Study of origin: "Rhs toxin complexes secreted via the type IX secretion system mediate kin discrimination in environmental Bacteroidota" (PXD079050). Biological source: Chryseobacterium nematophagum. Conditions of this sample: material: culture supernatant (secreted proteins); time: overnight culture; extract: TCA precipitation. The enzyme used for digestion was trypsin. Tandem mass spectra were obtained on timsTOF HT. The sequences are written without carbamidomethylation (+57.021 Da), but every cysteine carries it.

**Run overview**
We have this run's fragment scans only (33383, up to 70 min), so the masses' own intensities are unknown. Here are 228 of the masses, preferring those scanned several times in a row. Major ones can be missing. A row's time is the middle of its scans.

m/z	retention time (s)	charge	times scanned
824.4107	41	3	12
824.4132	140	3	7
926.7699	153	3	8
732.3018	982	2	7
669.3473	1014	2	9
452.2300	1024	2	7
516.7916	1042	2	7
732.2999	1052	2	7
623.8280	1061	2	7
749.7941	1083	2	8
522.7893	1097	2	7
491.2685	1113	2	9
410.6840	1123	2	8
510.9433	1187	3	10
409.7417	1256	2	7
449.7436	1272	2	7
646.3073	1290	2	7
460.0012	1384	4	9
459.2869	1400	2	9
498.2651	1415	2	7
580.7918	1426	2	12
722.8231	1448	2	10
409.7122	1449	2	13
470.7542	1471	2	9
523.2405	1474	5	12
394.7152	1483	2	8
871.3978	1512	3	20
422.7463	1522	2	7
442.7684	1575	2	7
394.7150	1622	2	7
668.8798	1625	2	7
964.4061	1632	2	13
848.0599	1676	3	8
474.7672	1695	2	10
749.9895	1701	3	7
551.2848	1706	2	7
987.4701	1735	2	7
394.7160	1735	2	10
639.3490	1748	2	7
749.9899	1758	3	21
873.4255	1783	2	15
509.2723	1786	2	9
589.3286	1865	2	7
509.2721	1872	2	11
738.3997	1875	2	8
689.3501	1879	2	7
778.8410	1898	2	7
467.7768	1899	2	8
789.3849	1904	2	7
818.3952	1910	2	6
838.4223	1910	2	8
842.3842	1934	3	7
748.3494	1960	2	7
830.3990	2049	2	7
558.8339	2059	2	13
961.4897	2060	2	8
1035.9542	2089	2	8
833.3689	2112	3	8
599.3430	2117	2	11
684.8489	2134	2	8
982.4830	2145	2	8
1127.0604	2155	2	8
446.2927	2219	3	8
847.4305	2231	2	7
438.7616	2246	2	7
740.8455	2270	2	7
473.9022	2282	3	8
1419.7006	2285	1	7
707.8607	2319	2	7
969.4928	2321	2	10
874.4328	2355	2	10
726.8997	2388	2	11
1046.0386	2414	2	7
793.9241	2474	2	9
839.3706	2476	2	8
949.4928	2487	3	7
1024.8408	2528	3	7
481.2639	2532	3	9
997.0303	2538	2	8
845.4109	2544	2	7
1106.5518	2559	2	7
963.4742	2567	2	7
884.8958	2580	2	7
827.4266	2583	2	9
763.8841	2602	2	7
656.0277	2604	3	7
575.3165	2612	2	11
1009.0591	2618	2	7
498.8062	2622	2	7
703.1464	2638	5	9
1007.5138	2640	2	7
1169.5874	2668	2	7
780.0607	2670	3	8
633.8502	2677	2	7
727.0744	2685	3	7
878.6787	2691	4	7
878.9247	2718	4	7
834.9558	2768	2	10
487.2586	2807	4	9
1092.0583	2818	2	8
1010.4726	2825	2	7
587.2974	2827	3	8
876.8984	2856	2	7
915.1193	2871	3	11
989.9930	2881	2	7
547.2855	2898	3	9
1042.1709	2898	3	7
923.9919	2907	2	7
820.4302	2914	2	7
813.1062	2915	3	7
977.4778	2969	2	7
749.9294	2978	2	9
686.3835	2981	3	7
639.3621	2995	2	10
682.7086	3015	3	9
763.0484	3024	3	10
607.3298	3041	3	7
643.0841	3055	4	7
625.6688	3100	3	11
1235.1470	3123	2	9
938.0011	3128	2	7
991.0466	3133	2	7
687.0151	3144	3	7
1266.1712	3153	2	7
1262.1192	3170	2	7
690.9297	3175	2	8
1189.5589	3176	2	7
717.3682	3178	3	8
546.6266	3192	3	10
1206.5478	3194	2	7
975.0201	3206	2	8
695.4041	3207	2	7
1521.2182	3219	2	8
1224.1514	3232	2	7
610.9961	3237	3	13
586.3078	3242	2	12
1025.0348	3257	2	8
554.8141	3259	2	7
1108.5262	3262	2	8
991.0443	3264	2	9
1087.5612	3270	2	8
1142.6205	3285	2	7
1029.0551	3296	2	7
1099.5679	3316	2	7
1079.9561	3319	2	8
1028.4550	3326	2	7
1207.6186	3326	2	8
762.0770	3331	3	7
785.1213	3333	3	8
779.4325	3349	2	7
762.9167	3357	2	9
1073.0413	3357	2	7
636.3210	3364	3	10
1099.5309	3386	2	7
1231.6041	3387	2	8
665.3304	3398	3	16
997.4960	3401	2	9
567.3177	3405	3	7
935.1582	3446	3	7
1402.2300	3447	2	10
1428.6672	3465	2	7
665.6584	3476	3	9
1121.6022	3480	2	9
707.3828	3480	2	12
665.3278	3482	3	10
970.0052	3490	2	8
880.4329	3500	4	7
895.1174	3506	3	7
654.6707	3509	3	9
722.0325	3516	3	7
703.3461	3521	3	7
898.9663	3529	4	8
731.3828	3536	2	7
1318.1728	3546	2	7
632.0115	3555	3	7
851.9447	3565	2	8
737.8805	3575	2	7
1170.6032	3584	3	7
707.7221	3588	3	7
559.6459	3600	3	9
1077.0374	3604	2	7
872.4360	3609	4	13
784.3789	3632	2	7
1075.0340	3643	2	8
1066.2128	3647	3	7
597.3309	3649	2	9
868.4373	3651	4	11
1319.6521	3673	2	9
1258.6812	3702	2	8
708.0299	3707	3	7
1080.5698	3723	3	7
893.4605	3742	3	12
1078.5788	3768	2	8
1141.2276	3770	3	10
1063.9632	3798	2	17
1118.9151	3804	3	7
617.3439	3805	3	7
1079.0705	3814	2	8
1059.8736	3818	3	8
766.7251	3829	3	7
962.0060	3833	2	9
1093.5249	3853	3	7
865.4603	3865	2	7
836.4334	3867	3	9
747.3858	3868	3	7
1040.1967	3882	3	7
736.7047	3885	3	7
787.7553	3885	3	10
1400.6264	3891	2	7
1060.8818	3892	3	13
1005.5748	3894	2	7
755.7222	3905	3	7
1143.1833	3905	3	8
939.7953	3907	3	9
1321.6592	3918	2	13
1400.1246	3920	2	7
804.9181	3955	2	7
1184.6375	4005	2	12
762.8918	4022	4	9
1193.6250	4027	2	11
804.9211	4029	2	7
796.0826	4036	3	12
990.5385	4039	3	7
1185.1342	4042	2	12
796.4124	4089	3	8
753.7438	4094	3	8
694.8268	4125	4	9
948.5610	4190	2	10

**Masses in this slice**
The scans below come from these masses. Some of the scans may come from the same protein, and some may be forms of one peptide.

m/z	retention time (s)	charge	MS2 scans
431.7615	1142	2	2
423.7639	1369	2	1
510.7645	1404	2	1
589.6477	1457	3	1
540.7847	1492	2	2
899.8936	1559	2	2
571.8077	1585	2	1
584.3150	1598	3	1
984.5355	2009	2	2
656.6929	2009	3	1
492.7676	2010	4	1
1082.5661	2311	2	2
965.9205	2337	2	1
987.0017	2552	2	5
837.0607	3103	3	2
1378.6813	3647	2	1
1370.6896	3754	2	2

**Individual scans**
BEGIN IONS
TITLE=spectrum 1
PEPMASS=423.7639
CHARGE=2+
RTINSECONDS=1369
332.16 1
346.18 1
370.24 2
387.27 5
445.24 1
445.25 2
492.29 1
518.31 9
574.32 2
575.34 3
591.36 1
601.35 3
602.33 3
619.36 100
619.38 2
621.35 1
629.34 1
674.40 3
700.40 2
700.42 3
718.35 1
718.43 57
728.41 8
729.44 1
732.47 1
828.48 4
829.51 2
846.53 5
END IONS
Peak identities: 387.27: y3, 518.31: y4, 619.36: y5, 718.43: y6, 370.24: y3-NH3, 601.35: y5-H2O, 602.33: y5-NH3, 700.42: y6-H2O, 846.53: precursor, 332.16: int. VTM, 445.25: int. VTML
Likeliest peptide: KVTMLVR
Confidence: 99%

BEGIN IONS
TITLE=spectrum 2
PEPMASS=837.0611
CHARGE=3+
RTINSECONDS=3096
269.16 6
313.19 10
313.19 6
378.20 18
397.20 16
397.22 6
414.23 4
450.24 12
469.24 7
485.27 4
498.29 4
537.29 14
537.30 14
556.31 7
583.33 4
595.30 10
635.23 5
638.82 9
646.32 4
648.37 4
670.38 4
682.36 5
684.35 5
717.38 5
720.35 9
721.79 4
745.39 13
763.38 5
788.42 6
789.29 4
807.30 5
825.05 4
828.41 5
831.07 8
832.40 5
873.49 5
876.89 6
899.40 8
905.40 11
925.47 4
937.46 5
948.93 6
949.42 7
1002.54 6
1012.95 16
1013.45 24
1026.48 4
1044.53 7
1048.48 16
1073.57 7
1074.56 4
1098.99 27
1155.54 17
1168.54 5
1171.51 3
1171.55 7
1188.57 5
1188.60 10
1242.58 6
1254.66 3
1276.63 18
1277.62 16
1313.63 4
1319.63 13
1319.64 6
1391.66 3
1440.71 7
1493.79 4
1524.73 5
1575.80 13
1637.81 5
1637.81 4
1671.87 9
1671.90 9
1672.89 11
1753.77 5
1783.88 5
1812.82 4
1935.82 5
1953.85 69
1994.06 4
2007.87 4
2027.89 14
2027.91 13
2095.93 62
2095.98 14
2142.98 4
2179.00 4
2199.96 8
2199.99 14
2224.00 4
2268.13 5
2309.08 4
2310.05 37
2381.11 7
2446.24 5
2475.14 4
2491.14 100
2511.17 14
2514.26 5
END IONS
Peak identities: 269.16: y2, 469.24: y4, 745.39: y6, 873.49: y7, 1002.54: y8, 1073.57: y9, 537.29: y9 2+, 1188.60: y10, 1319.63: y11, 876.89: y15 2+, 905.40: y16 2+, 948.93: y17 2+, 1953.85: y18, 1012.95: y19 2+, 2095.93: y20, 1048.48: y20 2+, 1098.99: y21 2+, 2310.05: y22, 1155.54: y22 2+, 2381.11: y23, 313.19: b3, 414.23: b4, 485.27: b5, 556.31: b6, 1171.55: y10-NH3, 1935.82: y18-H2O, 2007.87: y19-NH3, 2179.00: y21-H2O, 397.20: b4-NH3, 682.36: b8-H2O, 899.40: b10-H2O, 2224.00: b22-NH3, 1168.54: b23-H2O 2+, 1013.45: y19 2+ M+1
Likeliest peptide: QAITAAGSGCMAAMDAEKYLAELH
Confidence: 99%

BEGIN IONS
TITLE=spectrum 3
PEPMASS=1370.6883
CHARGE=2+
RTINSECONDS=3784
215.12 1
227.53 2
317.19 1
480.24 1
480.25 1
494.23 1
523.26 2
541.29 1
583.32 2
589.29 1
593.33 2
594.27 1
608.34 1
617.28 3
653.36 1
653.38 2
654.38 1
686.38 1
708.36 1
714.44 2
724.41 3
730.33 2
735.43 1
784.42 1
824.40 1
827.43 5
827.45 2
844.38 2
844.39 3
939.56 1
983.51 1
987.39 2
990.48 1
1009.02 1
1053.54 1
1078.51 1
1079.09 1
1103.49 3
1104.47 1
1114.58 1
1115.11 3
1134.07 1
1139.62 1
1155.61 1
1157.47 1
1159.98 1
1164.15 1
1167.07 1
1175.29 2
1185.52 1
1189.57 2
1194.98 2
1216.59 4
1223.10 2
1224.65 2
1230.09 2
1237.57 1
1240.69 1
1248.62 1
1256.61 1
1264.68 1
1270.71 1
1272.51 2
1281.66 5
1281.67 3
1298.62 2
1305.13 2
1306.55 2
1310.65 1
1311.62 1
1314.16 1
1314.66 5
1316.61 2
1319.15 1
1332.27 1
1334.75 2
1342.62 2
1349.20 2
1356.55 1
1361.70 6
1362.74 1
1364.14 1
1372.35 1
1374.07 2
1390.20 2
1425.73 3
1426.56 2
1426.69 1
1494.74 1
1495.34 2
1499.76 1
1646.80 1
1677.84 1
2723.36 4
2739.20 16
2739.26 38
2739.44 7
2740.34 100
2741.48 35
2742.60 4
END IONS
Peak identities: 317.19: y3, 480.25: y4, 593.33: y5, 1224.65: y12, 1281.66: y13, 1425.73: y15, 844.39: b7, 1103.49: b9, 1216.59: b10, 987.39: b8-NH3, 1298.62: b11-NH3, 2740.34: precursor
Likeliest peptide: MEQNILDCVIVGSGPSGFTAAIYAAR
Confidence: 90%

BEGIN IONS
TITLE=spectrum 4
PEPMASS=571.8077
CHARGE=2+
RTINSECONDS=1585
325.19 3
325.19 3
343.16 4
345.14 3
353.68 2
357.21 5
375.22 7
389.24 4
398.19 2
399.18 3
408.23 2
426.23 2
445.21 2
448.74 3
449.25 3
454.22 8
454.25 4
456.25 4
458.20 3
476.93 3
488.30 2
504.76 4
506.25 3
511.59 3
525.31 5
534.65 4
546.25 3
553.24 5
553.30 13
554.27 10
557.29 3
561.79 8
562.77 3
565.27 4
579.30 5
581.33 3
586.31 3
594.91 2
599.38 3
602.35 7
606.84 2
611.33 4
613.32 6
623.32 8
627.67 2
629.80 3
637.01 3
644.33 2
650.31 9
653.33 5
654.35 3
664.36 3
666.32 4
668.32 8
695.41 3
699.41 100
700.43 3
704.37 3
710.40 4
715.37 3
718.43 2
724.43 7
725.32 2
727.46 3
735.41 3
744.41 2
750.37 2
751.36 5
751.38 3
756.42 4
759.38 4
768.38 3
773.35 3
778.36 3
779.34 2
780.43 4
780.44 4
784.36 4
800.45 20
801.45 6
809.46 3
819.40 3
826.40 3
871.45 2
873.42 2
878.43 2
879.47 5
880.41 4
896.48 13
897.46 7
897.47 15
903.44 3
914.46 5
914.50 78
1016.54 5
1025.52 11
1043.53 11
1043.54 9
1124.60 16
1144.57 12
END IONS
Peak identities: 375.22: y3, 602.35: y5, 699.41: y6, 800.45: y7, 914.50: y8, 1043.54: y9, 343.16: b3, 357.21: y3-H2O, 896.48: y8-H2O, 897.47: y8-NH3, 448.74: y8-H2O 2+, 1025.52: y9-H2O, 750.37: b7-H2O, 751.36: b7-NH3, 880.41: b8-NH3, 325.19: int. PNI, 345.14: int. ENT, 426.23: int. TPNI, 456.25: int. NIEV, 553.30: int. PNIEV, 449.25: y8-H2O 2+ M+1
Likeliest peptide: VENTPNIEVK
Confidence: 99%

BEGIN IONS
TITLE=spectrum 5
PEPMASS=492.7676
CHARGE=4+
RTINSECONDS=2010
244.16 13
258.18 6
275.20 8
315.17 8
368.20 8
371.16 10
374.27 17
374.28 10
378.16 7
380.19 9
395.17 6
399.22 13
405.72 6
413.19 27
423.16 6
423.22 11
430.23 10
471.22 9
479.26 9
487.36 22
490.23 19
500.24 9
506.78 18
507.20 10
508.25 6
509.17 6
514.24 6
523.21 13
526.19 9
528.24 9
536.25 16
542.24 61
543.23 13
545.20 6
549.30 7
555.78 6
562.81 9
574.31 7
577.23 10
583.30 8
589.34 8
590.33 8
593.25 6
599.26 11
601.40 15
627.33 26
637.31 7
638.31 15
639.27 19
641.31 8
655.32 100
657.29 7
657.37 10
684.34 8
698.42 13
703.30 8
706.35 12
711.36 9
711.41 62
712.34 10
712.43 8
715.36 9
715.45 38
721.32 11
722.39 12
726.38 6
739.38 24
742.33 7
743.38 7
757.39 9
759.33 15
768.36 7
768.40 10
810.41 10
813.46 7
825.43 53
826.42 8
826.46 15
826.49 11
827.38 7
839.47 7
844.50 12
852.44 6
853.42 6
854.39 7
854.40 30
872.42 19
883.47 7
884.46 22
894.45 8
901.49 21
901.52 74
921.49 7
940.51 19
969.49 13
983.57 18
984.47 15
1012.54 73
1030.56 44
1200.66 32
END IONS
Peak identities: 275.20: y2, 374.27: y3, 487.36: y4, 601.40: y5, 715.45: y6, 844.50: y7, 901.52: y8, 1030.56: y9, 1200.66: y11, 657.37: y12 2+, 413.19: b3, 542.24: b4, 655.32: b5, 768.40: b6, 825.43: b7, 684.34: b12 2+, 258.18: y2-NH3, 698.42: y6-NH3, 826.49: y7-H2O, 1012.54: y9-H2O, 506.78: y9-H2O 2+, 637.31: b5-H2O, 921.49: b8-NH3, 514.24: a4, 627.33: a5, 380.19: int. HEL, 395.17: int. QHE, 471.22: int. ENNL, 508.25: int. QHEL
Likeliest peptide: FQHELIGIEGENNLVKK
Confidence: 99%

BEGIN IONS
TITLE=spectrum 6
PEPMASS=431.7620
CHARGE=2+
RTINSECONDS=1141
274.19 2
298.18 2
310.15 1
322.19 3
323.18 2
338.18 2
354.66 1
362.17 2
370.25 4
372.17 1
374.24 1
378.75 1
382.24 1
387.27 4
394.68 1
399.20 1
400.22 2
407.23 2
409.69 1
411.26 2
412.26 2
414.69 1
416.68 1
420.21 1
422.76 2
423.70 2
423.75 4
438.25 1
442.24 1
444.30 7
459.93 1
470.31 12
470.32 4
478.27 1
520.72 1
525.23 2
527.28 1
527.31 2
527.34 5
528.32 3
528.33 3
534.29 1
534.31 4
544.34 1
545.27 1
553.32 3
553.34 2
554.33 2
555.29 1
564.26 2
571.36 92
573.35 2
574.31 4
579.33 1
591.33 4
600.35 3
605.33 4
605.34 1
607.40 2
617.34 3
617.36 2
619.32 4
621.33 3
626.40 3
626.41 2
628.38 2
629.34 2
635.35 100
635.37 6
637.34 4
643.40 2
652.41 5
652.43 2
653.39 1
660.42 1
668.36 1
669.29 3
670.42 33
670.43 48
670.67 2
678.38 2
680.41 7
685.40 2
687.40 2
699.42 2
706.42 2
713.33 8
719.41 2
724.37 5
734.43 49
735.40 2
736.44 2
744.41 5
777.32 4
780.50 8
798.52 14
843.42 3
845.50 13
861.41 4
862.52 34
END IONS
Relative to scan 1, the neutral mass is about 16.00 Da heavier. Recurring here: scan 1's y3. Moved by the same mass: scan 1's y4 to 534.31, y5 to 635.35, y6 to 734.43.
Peak identities: 274.19: y2, 387.27: y3, 534.31: y4, 635.35: y5, 734.43: y6, 370.25: y3-NH3, 470.31: y4-CH4SO, 571.36: y5-CH4SO, 617.34: y5-H2O, 670.43: y6-CH4SO, 412.26: b4-CH4SO, 422.76: precursor-H2O 2+, 862.52: precursor, 362.17: int. TM[Oxidation]L
Likeliest peptide: KVTM[Oxidation]LVR
Confidence: 95%

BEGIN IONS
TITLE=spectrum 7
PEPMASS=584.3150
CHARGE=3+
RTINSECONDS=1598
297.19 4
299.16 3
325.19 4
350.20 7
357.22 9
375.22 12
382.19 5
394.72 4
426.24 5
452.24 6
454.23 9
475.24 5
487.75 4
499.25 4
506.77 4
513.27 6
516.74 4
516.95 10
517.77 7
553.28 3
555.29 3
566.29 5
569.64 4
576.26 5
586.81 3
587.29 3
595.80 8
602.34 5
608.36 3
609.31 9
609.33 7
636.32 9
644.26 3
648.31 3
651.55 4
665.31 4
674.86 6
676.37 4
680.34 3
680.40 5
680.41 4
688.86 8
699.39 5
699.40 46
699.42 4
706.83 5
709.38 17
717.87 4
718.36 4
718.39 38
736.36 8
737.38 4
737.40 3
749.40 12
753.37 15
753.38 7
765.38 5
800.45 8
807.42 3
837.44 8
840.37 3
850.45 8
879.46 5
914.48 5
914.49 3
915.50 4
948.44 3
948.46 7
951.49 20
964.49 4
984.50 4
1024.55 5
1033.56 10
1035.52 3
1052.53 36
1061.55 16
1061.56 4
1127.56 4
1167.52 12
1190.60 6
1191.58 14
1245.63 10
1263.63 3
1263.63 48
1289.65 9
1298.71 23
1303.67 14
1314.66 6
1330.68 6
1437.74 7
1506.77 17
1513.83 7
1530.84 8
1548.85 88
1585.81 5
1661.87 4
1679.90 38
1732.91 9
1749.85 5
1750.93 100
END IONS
Relative to scan 4, this peptide measures about 608.32 Da heavier. The peaks in common include that scan's y3, y5, y6, y7 and y8. Shifted by that mass: that scan's b3 to 951.49 (b8 here).
Peak identities: 375.22: y3, 602.34: y5, 699.40: y6, 350.20: y6 2+, 800.45: y7, 914.49: y8, 1298.71: y11, 718.39: y12 2+, 1548.85: y13, 516.95: y13 3+, 1679.90: y14, 609.33: b5, 837.44: b7, 951.49: b8, 1052.53: b9, 1263.63: b11, 688.86: b12 2+, 753.38: b13 2+, 357.22: y3-H2O, 513.27: y9-H2O 2+, 709.38: y12-H2O 2+, 1530.84: y13-H2O, 1661.87: y14-H2O, 517.77: b9-H2O 2+, 566.29: b10-H2O 2+, 1245.63: b11-H2O, 680.34: b12-NH3 2+, 1750.93: precursor, 325.19: int. PNI, 382.19: int. MIH, 454.23: int. PNIE, 915.50: y8 M+1
Likeliest peptide: AMIHRVENTPNIEVK
Confidence: 99%

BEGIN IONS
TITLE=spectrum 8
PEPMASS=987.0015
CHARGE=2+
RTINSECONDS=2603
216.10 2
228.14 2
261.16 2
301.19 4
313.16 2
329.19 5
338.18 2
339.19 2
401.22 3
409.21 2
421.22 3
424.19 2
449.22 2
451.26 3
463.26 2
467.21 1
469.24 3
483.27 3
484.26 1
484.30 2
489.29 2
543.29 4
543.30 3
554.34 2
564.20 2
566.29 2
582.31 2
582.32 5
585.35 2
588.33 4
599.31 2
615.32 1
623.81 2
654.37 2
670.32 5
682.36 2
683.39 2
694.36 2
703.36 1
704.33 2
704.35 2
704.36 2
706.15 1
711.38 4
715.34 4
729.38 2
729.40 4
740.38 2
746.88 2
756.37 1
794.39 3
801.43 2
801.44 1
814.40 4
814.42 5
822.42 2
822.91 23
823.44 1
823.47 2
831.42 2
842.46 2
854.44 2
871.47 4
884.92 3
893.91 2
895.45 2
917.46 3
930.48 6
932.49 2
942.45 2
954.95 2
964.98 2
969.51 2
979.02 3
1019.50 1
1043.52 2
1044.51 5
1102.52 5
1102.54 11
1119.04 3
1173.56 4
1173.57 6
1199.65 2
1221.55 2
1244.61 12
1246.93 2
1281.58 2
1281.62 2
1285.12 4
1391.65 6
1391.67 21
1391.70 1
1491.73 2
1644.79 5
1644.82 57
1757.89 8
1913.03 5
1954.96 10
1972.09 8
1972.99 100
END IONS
Peak identities: 338.18: y2, 451.26: y3, 588.33: y4, 703.36: y5, 831.42: y6, 930.48: y7, 1102.52: y9, 1173.56: y10, 1244.61: y11, 1391.67: y12, 1644.82: y15, 822.91: y15 2+, 1757.89: y16, 216.10: b2, 329.19: b3, 582.32: b6, 729.40: b7, 871.47: b9, 1043.52: b11, 814.40: y6-NH3, 409.21: b4-NH3, 711.38: b7-H2O, 854.44: b9-NH3, 301.19: a3, 1972.99: precursor
Likeliest peptide: TNLPGVFAAGDVQDHIYR
Confidence: 99%

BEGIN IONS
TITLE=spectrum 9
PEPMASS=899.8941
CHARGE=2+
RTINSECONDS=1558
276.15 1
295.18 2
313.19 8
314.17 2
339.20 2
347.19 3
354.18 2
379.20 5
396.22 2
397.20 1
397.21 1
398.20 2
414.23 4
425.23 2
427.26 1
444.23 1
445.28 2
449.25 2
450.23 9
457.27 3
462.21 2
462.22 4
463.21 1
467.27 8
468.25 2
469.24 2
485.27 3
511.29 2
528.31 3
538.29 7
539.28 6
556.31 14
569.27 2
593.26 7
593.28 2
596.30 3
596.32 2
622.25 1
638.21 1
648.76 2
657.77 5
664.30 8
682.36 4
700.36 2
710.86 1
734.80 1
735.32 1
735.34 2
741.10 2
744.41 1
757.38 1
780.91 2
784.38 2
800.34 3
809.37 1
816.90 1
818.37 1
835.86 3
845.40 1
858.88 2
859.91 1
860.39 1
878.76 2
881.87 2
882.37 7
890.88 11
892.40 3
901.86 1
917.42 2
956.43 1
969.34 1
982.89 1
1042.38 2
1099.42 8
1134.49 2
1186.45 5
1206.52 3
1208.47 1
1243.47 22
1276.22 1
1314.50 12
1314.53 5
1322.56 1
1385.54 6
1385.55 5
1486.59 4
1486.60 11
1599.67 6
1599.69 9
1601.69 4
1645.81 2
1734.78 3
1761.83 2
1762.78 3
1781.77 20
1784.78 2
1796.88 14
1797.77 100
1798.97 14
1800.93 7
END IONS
Against scan 2, this peptide measures about 710.39 Da lighter. Shared peaks include scan 2's b3, b4, b5 and b6. Moved by the same mass, divided by the ion's charge: that scan's y18 to 1243.47 (y12 here), y19 2+ to 657.77 (y13 2+ here), y20 to 1385.55 (y14 here), y22 to 1599.67 (y16 here), y22 2+ to 800.34 (y16 2+ here).
Peak identities: 276.15: y2, 347.19: y3, 462.22: y4, 593.26: y5, 664.30: y6, 735.34: y7, 882.37: y8, 1042.38: y9, 1099.42: y10, 1186.45: y11, 1243.47: y12, 622.25: y12 2+, 1314.50: y13, 657.77: y13 2+, 1385.55: y14, 1486.60: y15, 1599.67: y16, 800.34: y16 2+, 835.86: y17 2+, 313.19: b3, 414.23: b4, 485.27: b5, 556.31: b6, 700.36: b8, 757.38: b9, 917.42: b10, 1206.52: b13, 818.37: y8-CH4SO, 648.76: y13-H2O 2+, 734.80: y15-H2O 2+, 295.18: b3-H2O, 396.22: b4-H2O, 397.21: b4-NH3, 467.27: b5-H2O, 468.25: b5-NH3, 538.29: b6-H2O, 539.28: b6-NH3, 596.30: b7-NH3, 682.36: b8-H2O, 457.27: a5, 890.88: precursor-H2O 2+
Likeliest peptide: QAITAAGSGCM[Oxidation]AAMDAEK
Confidence: 99%

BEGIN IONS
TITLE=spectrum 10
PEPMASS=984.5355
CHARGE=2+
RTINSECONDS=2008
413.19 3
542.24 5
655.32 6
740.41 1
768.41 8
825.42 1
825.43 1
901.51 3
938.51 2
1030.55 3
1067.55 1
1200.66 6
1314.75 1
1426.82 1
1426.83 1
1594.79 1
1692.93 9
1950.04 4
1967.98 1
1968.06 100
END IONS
The same neutral mass as scan 5, in a different charge state and at about the same time. Shared peaks include that scan's b3, b4, b5, b6, b7, y8, y9 and y11.
Peak identities: 901.51: y8, 1030.55: y9, 1200.66: y11, 1426.83: y13, 1692.93: y15, 413.19: b3, 542.24: b4, 655.32: b5, 768.41: b6, 825.42: b7, 938.51: b8, 1067.55: b9, 1594.79: b14, 740.41: a6, 1968.06: precursor
Likeliest peptide: FQHELIGIEGENNLVKK
Confidence: 99%

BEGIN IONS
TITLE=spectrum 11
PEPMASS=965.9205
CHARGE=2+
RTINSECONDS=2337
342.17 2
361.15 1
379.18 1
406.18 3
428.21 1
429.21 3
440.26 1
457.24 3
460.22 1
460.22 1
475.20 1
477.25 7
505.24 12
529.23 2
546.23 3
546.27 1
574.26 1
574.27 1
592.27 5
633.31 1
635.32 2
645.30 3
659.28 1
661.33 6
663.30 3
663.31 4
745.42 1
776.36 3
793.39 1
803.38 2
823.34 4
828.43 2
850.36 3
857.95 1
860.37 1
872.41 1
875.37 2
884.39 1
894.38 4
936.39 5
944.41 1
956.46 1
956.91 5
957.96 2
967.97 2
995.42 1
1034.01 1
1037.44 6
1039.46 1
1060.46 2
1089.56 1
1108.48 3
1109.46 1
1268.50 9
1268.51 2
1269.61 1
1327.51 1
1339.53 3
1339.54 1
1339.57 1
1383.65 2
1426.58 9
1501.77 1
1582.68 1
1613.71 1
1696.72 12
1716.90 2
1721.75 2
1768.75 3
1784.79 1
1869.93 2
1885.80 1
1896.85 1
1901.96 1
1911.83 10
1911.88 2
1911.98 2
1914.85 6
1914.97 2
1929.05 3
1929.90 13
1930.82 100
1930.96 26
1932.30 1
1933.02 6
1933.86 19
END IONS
Peak identities: 457.24: y3, 661.33: y5, 776.36: y6, 936.39: y7, 1037.44: y8, 1108.48: y9, 1268.51: y10, 1339.54: y11, 1426.58: y12, 1582.68: y14, 1696.72: y16, 884.39: y17 2+, 406.18: b5, 505.24: b6, 592.27: b7, 663.31: b8, 823.34: b9, 894.38: b10, 995.42: b11, 1327.51: b14, 546.23: y9-NH3 2+, 875.37: y17-H2O 2+, 574.26: b7-H2O, 645.30: b8-H2O, 477.25: a6, 635.32: a8, 956.91: precursor-H2O 2+, 1930.82: precursor
Likeliest peptide: YAGGGVSACATCDGFFYK
Confidence: 99%

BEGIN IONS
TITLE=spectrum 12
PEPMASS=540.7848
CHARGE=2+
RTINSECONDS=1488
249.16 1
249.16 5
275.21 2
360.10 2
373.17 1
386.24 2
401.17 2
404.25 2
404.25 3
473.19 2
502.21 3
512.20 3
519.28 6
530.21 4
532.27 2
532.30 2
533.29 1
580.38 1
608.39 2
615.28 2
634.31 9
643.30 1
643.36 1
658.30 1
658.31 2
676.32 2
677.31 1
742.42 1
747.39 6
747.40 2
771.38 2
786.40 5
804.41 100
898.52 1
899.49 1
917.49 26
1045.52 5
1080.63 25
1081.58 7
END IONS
Peak identities: 275.21: y2, 404.25: y3, 519.28: y4, 634.31: y5, 747.39: y6, 804.41: y7, 917.49: y8, 677.31: b6, 386.24: y3-H2O, 786.40: y7-H2O, 899.49: y8-H2O, 249.16: a2, 532.27: precursor-NH3 2+, 360.10: int. DDE, 373.17: int. DEK, 401.17: int. GLDD, 473.19: int. LDDE
Likeliest peptide: YLGLDDEKK
Confidence: 99%

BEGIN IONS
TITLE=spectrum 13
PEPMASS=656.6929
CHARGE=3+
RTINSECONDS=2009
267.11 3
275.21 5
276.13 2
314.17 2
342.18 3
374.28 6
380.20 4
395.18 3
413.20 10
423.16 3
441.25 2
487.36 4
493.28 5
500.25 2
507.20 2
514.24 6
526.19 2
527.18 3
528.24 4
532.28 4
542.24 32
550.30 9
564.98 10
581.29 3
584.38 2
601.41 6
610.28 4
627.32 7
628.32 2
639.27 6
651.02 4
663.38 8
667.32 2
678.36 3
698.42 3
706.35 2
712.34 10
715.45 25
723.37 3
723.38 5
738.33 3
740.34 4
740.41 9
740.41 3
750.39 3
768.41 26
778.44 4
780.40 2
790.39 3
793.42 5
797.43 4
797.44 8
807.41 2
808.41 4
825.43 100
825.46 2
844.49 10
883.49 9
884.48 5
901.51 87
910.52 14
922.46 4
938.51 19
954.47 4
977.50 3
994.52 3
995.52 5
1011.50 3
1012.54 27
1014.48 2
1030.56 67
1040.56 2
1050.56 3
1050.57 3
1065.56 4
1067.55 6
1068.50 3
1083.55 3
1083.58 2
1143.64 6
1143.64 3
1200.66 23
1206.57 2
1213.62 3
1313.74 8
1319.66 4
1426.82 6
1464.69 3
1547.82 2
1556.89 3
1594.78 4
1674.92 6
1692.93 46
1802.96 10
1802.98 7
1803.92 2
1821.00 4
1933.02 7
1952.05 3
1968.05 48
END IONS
Same neutral mass as scan 10, at another charge and at about the same time. Shared peaks include scan 10's b8, b9, b14, y8, y9, y11, y13 and y15.
Peak identities: 275.21: y2, 374.28: y3, 487.36: y4, 601.41: y5, 715.45: y6, 844.49: y7, 901.51: y8, 1030.56: y9, 1143.64: y10, 1200.66: y11, 1313.74: y12, 1426.82: y13, 778.44: y14 2+, 1692.93: y15, 564.98: y15 3+, 1821.00: y16, 276.13: b2, 413.20: b3, 542.24: b4, 768.41: b6, 825.43: b7, 938.51: b8, 1067.55: b9, 1594.78: b14, 584.38: y5-NH3, 698.42: y6-NH3, 883.49: y8-H2O, 884.48: y8-NH3, 1012.54: y9-H2O, 1674.92: y15-H2O, 1802.98: y16-H2O, 395.18: b3-H2O, 750.39: b6-H2O, 807.41: b7-H2O, 808.41: b7-NH3, 1464.69: b13-NH3, 514.24: a4, 740.41: a6, 797.44: a7, 910.52: a8, 651.02: precursor-NH3 3+, 1968.05: precursor, 267.11: int. HE, 342.18: int. NNL, 380.20: int. HEL, 441.25: int. NNLV, 493.28: int. HELI
Likeliest peptide: FQHELIGIEGENNLVKK
Confidence: 99%

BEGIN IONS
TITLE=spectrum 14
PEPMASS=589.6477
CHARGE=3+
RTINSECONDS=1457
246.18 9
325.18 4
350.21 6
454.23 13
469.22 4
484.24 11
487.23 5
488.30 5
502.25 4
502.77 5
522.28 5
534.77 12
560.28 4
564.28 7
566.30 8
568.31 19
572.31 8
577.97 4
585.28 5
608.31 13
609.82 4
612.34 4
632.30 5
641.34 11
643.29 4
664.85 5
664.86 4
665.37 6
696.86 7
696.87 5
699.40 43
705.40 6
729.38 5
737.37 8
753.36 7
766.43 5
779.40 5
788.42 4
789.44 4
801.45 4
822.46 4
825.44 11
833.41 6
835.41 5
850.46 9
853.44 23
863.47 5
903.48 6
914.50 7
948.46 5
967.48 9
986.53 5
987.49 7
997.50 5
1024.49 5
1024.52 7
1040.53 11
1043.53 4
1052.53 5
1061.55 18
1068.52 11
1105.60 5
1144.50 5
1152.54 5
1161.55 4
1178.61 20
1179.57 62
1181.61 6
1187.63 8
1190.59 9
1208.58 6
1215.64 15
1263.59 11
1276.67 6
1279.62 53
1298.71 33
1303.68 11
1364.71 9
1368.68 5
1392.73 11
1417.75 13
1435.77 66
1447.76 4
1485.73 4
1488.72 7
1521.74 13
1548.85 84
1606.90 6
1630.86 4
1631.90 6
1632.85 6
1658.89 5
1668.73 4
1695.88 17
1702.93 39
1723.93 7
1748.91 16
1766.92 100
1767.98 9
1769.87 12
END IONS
Compared with scan 7, this peptide measures about 16.00 Da heavier. The peaks in common include scan 7's y6, y6 2+, y8, y11 and y13. Moved by the same mass, divided by the ion's charge: that scan's b7 to 853.44, b8 to 967.48, b9 to 1068.52, b11 to 1279.62, b12 2+ to 696.86.
Peak identities: 246.18: y2, 488.30: y4, 699.40: y6, 350.21: y6 2+, 914.50: y8, 1043.53: y9, 522.28: y9 2+, 1298.71: y11, 1435.77: y12, 1548.85: y13, 1695.88: y14, 469.22: b4, 853.44: b7, 967.48: b8, 484.24: b8 2+, 1068.52: b9, 534.77: b9 2+, 1279.62: b11, 1392.73: b12, 696.86: b12 2+, 1521.74: b13, 641.34: y11-NH3 2+, 1417.75: y12-H2O, 766.43: y13-NH3 2+, 1631.90: y14-CH4SO, 903.48: b8-CH4SO, 825.44: a7, 1040.53: a9, 1364.71: a12, 568.31: precursor-CH4SO 3+, 1766.92: precursor, 325.18: int. PNI, 454.23: int. PNIE
Likeliest peptide: AM[Oxidation]IHRVENTPNIEVK
Confidence: 99%

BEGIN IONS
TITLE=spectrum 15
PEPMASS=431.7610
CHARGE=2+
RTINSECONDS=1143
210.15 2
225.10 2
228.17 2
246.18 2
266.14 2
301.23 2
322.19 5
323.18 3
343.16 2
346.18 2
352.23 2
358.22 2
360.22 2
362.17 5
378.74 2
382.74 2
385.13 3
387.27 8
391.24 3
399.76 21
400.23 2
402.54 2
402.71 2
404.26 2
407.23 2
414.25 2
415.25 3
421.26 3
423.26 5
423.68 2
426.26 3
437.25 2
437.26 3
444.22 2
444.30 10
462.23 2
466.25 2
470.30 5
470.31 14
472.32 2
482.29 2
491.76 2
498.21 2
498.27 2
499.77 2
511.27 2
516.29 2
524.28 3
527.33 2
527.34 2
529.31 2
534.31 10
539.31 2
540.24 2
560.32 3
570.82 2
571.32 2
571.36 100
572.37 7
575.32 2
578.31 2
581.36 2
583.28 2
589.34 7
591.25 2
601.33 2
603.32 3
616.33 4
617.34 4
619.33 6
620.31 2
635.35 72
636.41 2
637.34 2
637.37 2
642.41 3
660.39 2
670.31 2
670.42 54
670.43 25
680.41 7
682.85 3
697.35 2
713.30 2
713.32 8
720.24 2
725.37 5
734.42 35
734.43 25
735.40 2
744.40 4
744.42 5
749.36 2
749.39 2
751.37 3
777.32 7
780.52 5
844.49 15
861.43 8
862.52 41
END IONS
Same precursor as scan 6 and at about the same time. Shared peaks include scan 6's y3, y4, y5 and y6.
Peak identities: 387.27: y3, 534.31: y4, 635.35: y5, 734.42: y6, 228.17: b2, 589.34: b5, 470.31: y4-CH4SO, 571.36: y5-CH4SO, 617.34: y5-H2O, 670.42: y6-CH4SO, 571.32: b5-H2O, 301.23: a3, 399.76: precursor-CH4SO 2+, 862.52: precursor
Likeliest peptide: KVTM[Oxidation]LVR
Confidence: 98%

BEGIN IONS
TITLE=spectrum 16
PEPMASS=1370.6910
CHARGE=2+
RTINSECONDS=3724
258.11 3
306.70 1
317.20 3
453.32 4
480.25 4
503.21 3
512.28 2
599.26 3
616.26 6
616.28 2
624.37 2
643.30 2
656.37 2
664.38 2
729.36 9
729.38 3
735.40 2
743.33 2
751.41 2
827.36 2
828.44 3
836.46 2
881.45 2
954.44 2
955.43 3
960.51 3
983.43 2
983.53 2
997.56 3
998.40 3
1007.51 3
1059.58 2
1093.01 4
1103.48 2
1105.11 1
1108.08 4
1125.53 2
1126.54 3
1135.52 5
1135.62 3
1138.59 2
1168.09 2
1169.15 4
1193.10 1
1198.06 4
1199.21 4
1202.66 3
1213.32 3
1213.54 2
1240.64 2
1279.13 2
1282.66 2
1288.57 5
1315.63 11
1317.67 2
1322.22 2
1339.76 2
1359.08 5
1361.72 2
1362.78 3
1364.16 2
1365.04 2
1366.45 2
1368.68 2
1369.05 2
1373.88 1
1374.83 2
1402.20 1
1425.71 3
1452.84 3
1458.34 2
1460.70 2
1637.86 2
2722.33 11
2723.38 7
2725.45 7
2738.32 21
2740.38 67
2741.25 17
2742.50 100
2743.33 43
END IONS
The same precursor as scan 3. Recurring here: scan 3's b9, y3, y4 and y15.
Peak identities: 317.20: y3, 480.25: y4, 664.38: y6, 735.40: y7, 836.46: y8, 983.53: y9, 1368.68: y14, 1425.71: y15, 1637.86: y17, 1240.64: y24 2+, 616.28: b5, 729.36: b6, 1103.48: b9, 1315.63: b11, 1168.09: y23-NH3 2+, 599.26: b5-NH3, 827.36: b7-NH3
Likeliest peptide: MEQNILDCVIVGSGPSGFTAAIYAAR
Confidence: 90%

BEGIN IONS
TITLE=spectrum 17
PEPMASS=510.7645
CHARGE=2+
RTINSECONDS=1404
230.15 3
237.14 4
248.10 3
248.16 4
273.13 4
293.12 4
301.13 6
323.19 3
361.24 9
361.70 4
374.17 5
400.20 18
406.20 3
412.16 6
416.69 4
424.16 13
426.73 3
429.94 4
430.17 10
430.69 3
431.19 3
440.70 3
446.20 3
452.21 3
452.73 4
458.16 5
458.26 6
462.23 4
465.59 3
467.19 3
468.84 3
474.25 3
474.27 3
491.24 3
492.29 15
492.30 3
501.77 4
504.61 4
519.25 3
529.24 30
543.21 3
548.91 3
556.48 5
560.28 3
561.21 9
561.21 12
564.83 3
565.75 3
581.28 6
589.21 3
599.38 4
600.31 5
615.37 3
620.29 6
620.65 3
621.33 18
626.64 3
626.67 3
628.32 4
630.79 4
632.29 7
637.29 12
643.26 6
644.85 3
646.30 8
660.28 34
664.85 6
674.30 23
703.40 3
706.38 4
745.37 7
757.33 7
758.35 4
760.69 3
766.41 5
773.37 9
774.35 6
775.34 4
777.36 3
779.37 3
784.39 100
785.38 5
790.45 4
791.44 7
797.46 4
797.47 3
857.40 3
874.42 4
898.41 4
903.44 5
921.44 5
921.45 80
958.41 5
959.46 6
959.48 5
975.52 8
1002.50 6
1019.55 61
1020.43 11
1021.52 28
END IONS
Peak identities: 248.16: y2, 361.24: y3, 492.29: y4, 621.33: y5, 784.39: y6, 921.45: y7, 237.14: b2, 400.20: b3, 529.24: b4, 660.28: b5, 773.37: b6, 874.42: b7, 230.15: y2-H2O, 474.27: y4-H2O, 903.44: y7-H2O, 745.37: a6, 301.13: int. HY, 412.16: int. HYE-H2O, 424.16: int. YEM, 430.17: int. HYE, 561.21: int. HYEM
Likeliest peptide: VHYEMITK
Confidence: 99%

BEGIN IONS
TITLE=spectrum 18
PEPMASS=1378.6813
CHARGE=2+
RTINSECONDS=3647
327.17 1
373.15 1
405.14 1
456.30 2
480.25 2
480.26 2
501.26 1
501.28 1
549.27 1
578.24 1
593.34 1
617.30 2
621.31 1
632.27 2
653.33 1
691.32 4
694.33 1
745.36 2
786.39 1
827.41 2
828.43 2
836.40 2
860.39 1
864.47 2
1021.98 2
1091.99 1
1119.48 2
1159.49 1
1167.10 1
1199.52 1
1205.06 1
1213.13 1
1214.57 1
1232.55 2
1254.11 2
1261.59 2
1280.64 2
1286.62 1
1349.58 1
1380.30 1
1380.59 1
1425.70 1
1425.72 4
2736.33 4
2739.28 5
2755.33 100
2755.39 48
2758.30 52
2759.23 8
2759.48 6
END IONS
Compared with scan 16, this peptide measures about 15.98 Da heavier. Shared peaks include that scan's y4 and y15. Moved by the same mass: scan 16's b5 to 632.27, b9 to 1119.48.
Peak identities: 480.26: y4, 593.34: y5, 1425.72: y15, 405.14: b3, 632.27: b5, 745.36: b6, 860.39: b7, 1119.48: b9, 1232.55: b10, 1214.57: b10-H2O
Likeliest peptide: M[Oxidation]EQNILDCVIVGSGPSGFTAAIYAAR
Confidence: 90%

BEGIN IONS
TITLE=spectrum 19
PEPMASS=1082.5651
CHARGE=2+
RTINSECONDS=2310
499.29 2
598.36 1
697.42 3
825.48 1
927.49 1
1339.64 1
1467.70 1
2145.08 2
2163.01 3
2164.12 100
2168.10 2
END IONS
Peak identities: 1339.64: y13, 1467.70: y15, 499.29: b5, 598.36: b6, 697.42: b7, 825.48: b9, 2164.12: precursor
Likeliest peptide: GKDVVVVGAGDTAAEEATYLAK
Confidence: 60%

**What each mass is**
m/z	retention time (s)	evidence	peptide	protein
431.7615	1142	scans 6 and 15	KVTM[Oxidation]LVR	trxB
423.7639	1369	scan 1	KVTMLVR	trxB
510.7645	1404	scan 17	VHYEMITK	trxB
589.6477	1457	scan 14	AM[Oxidation]IHRVENTPNIEVK	trxB
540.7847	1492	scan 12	YLGLDDEKK	trxB
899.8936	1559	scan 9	QAITAAGSGCM[Oxidation]AAMDAEK	trxB
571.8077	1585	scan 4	VENTPNIEVK	trxB
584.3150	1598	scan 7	AMIHRVENTPNIEVK	trxB
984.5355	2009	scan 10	FQHELIGIEGENNLVKK	trxB
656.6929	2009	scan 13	FQHELIGIEGENNLVKK	trxB
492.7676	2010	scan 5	FQHELIGIEGENNLVKK	trxB
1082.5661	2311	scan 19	GKDVVVVGAGDTAAEEATYLAK (uncertain)	trxB, if the peptide is right
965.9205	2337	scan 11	YAGGGVSACATCDGFFYK	trxB
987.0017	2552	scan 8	TNLPGVFAAGDVQDHIYR	trxB
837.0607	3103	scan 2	QAITAAGSGCMAAMDAEKYLAELH	trxB
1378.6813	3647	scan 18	M[Oxidation]EQNILDCVIVGSGPSGFTAAIYAAR	trxB
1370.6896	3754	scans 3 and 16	MEQNILDCVIVGSGPSGFTAAIYAAR	trxB

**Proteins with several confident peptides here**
- Scans 1, 2, 3, 4, 5, 6, 7, 8, 9, 10, 11, 12, 13, 14, 15, 16, 17 and 18: 11 peptides of Thioredoxin reductase (trxB, A0A3M7TGU9). These scans cover residues 1-26, 79-86, 121-147, 173-179, 188-219 and 272-313 of its 313 residues. Scan 19 may belong here too.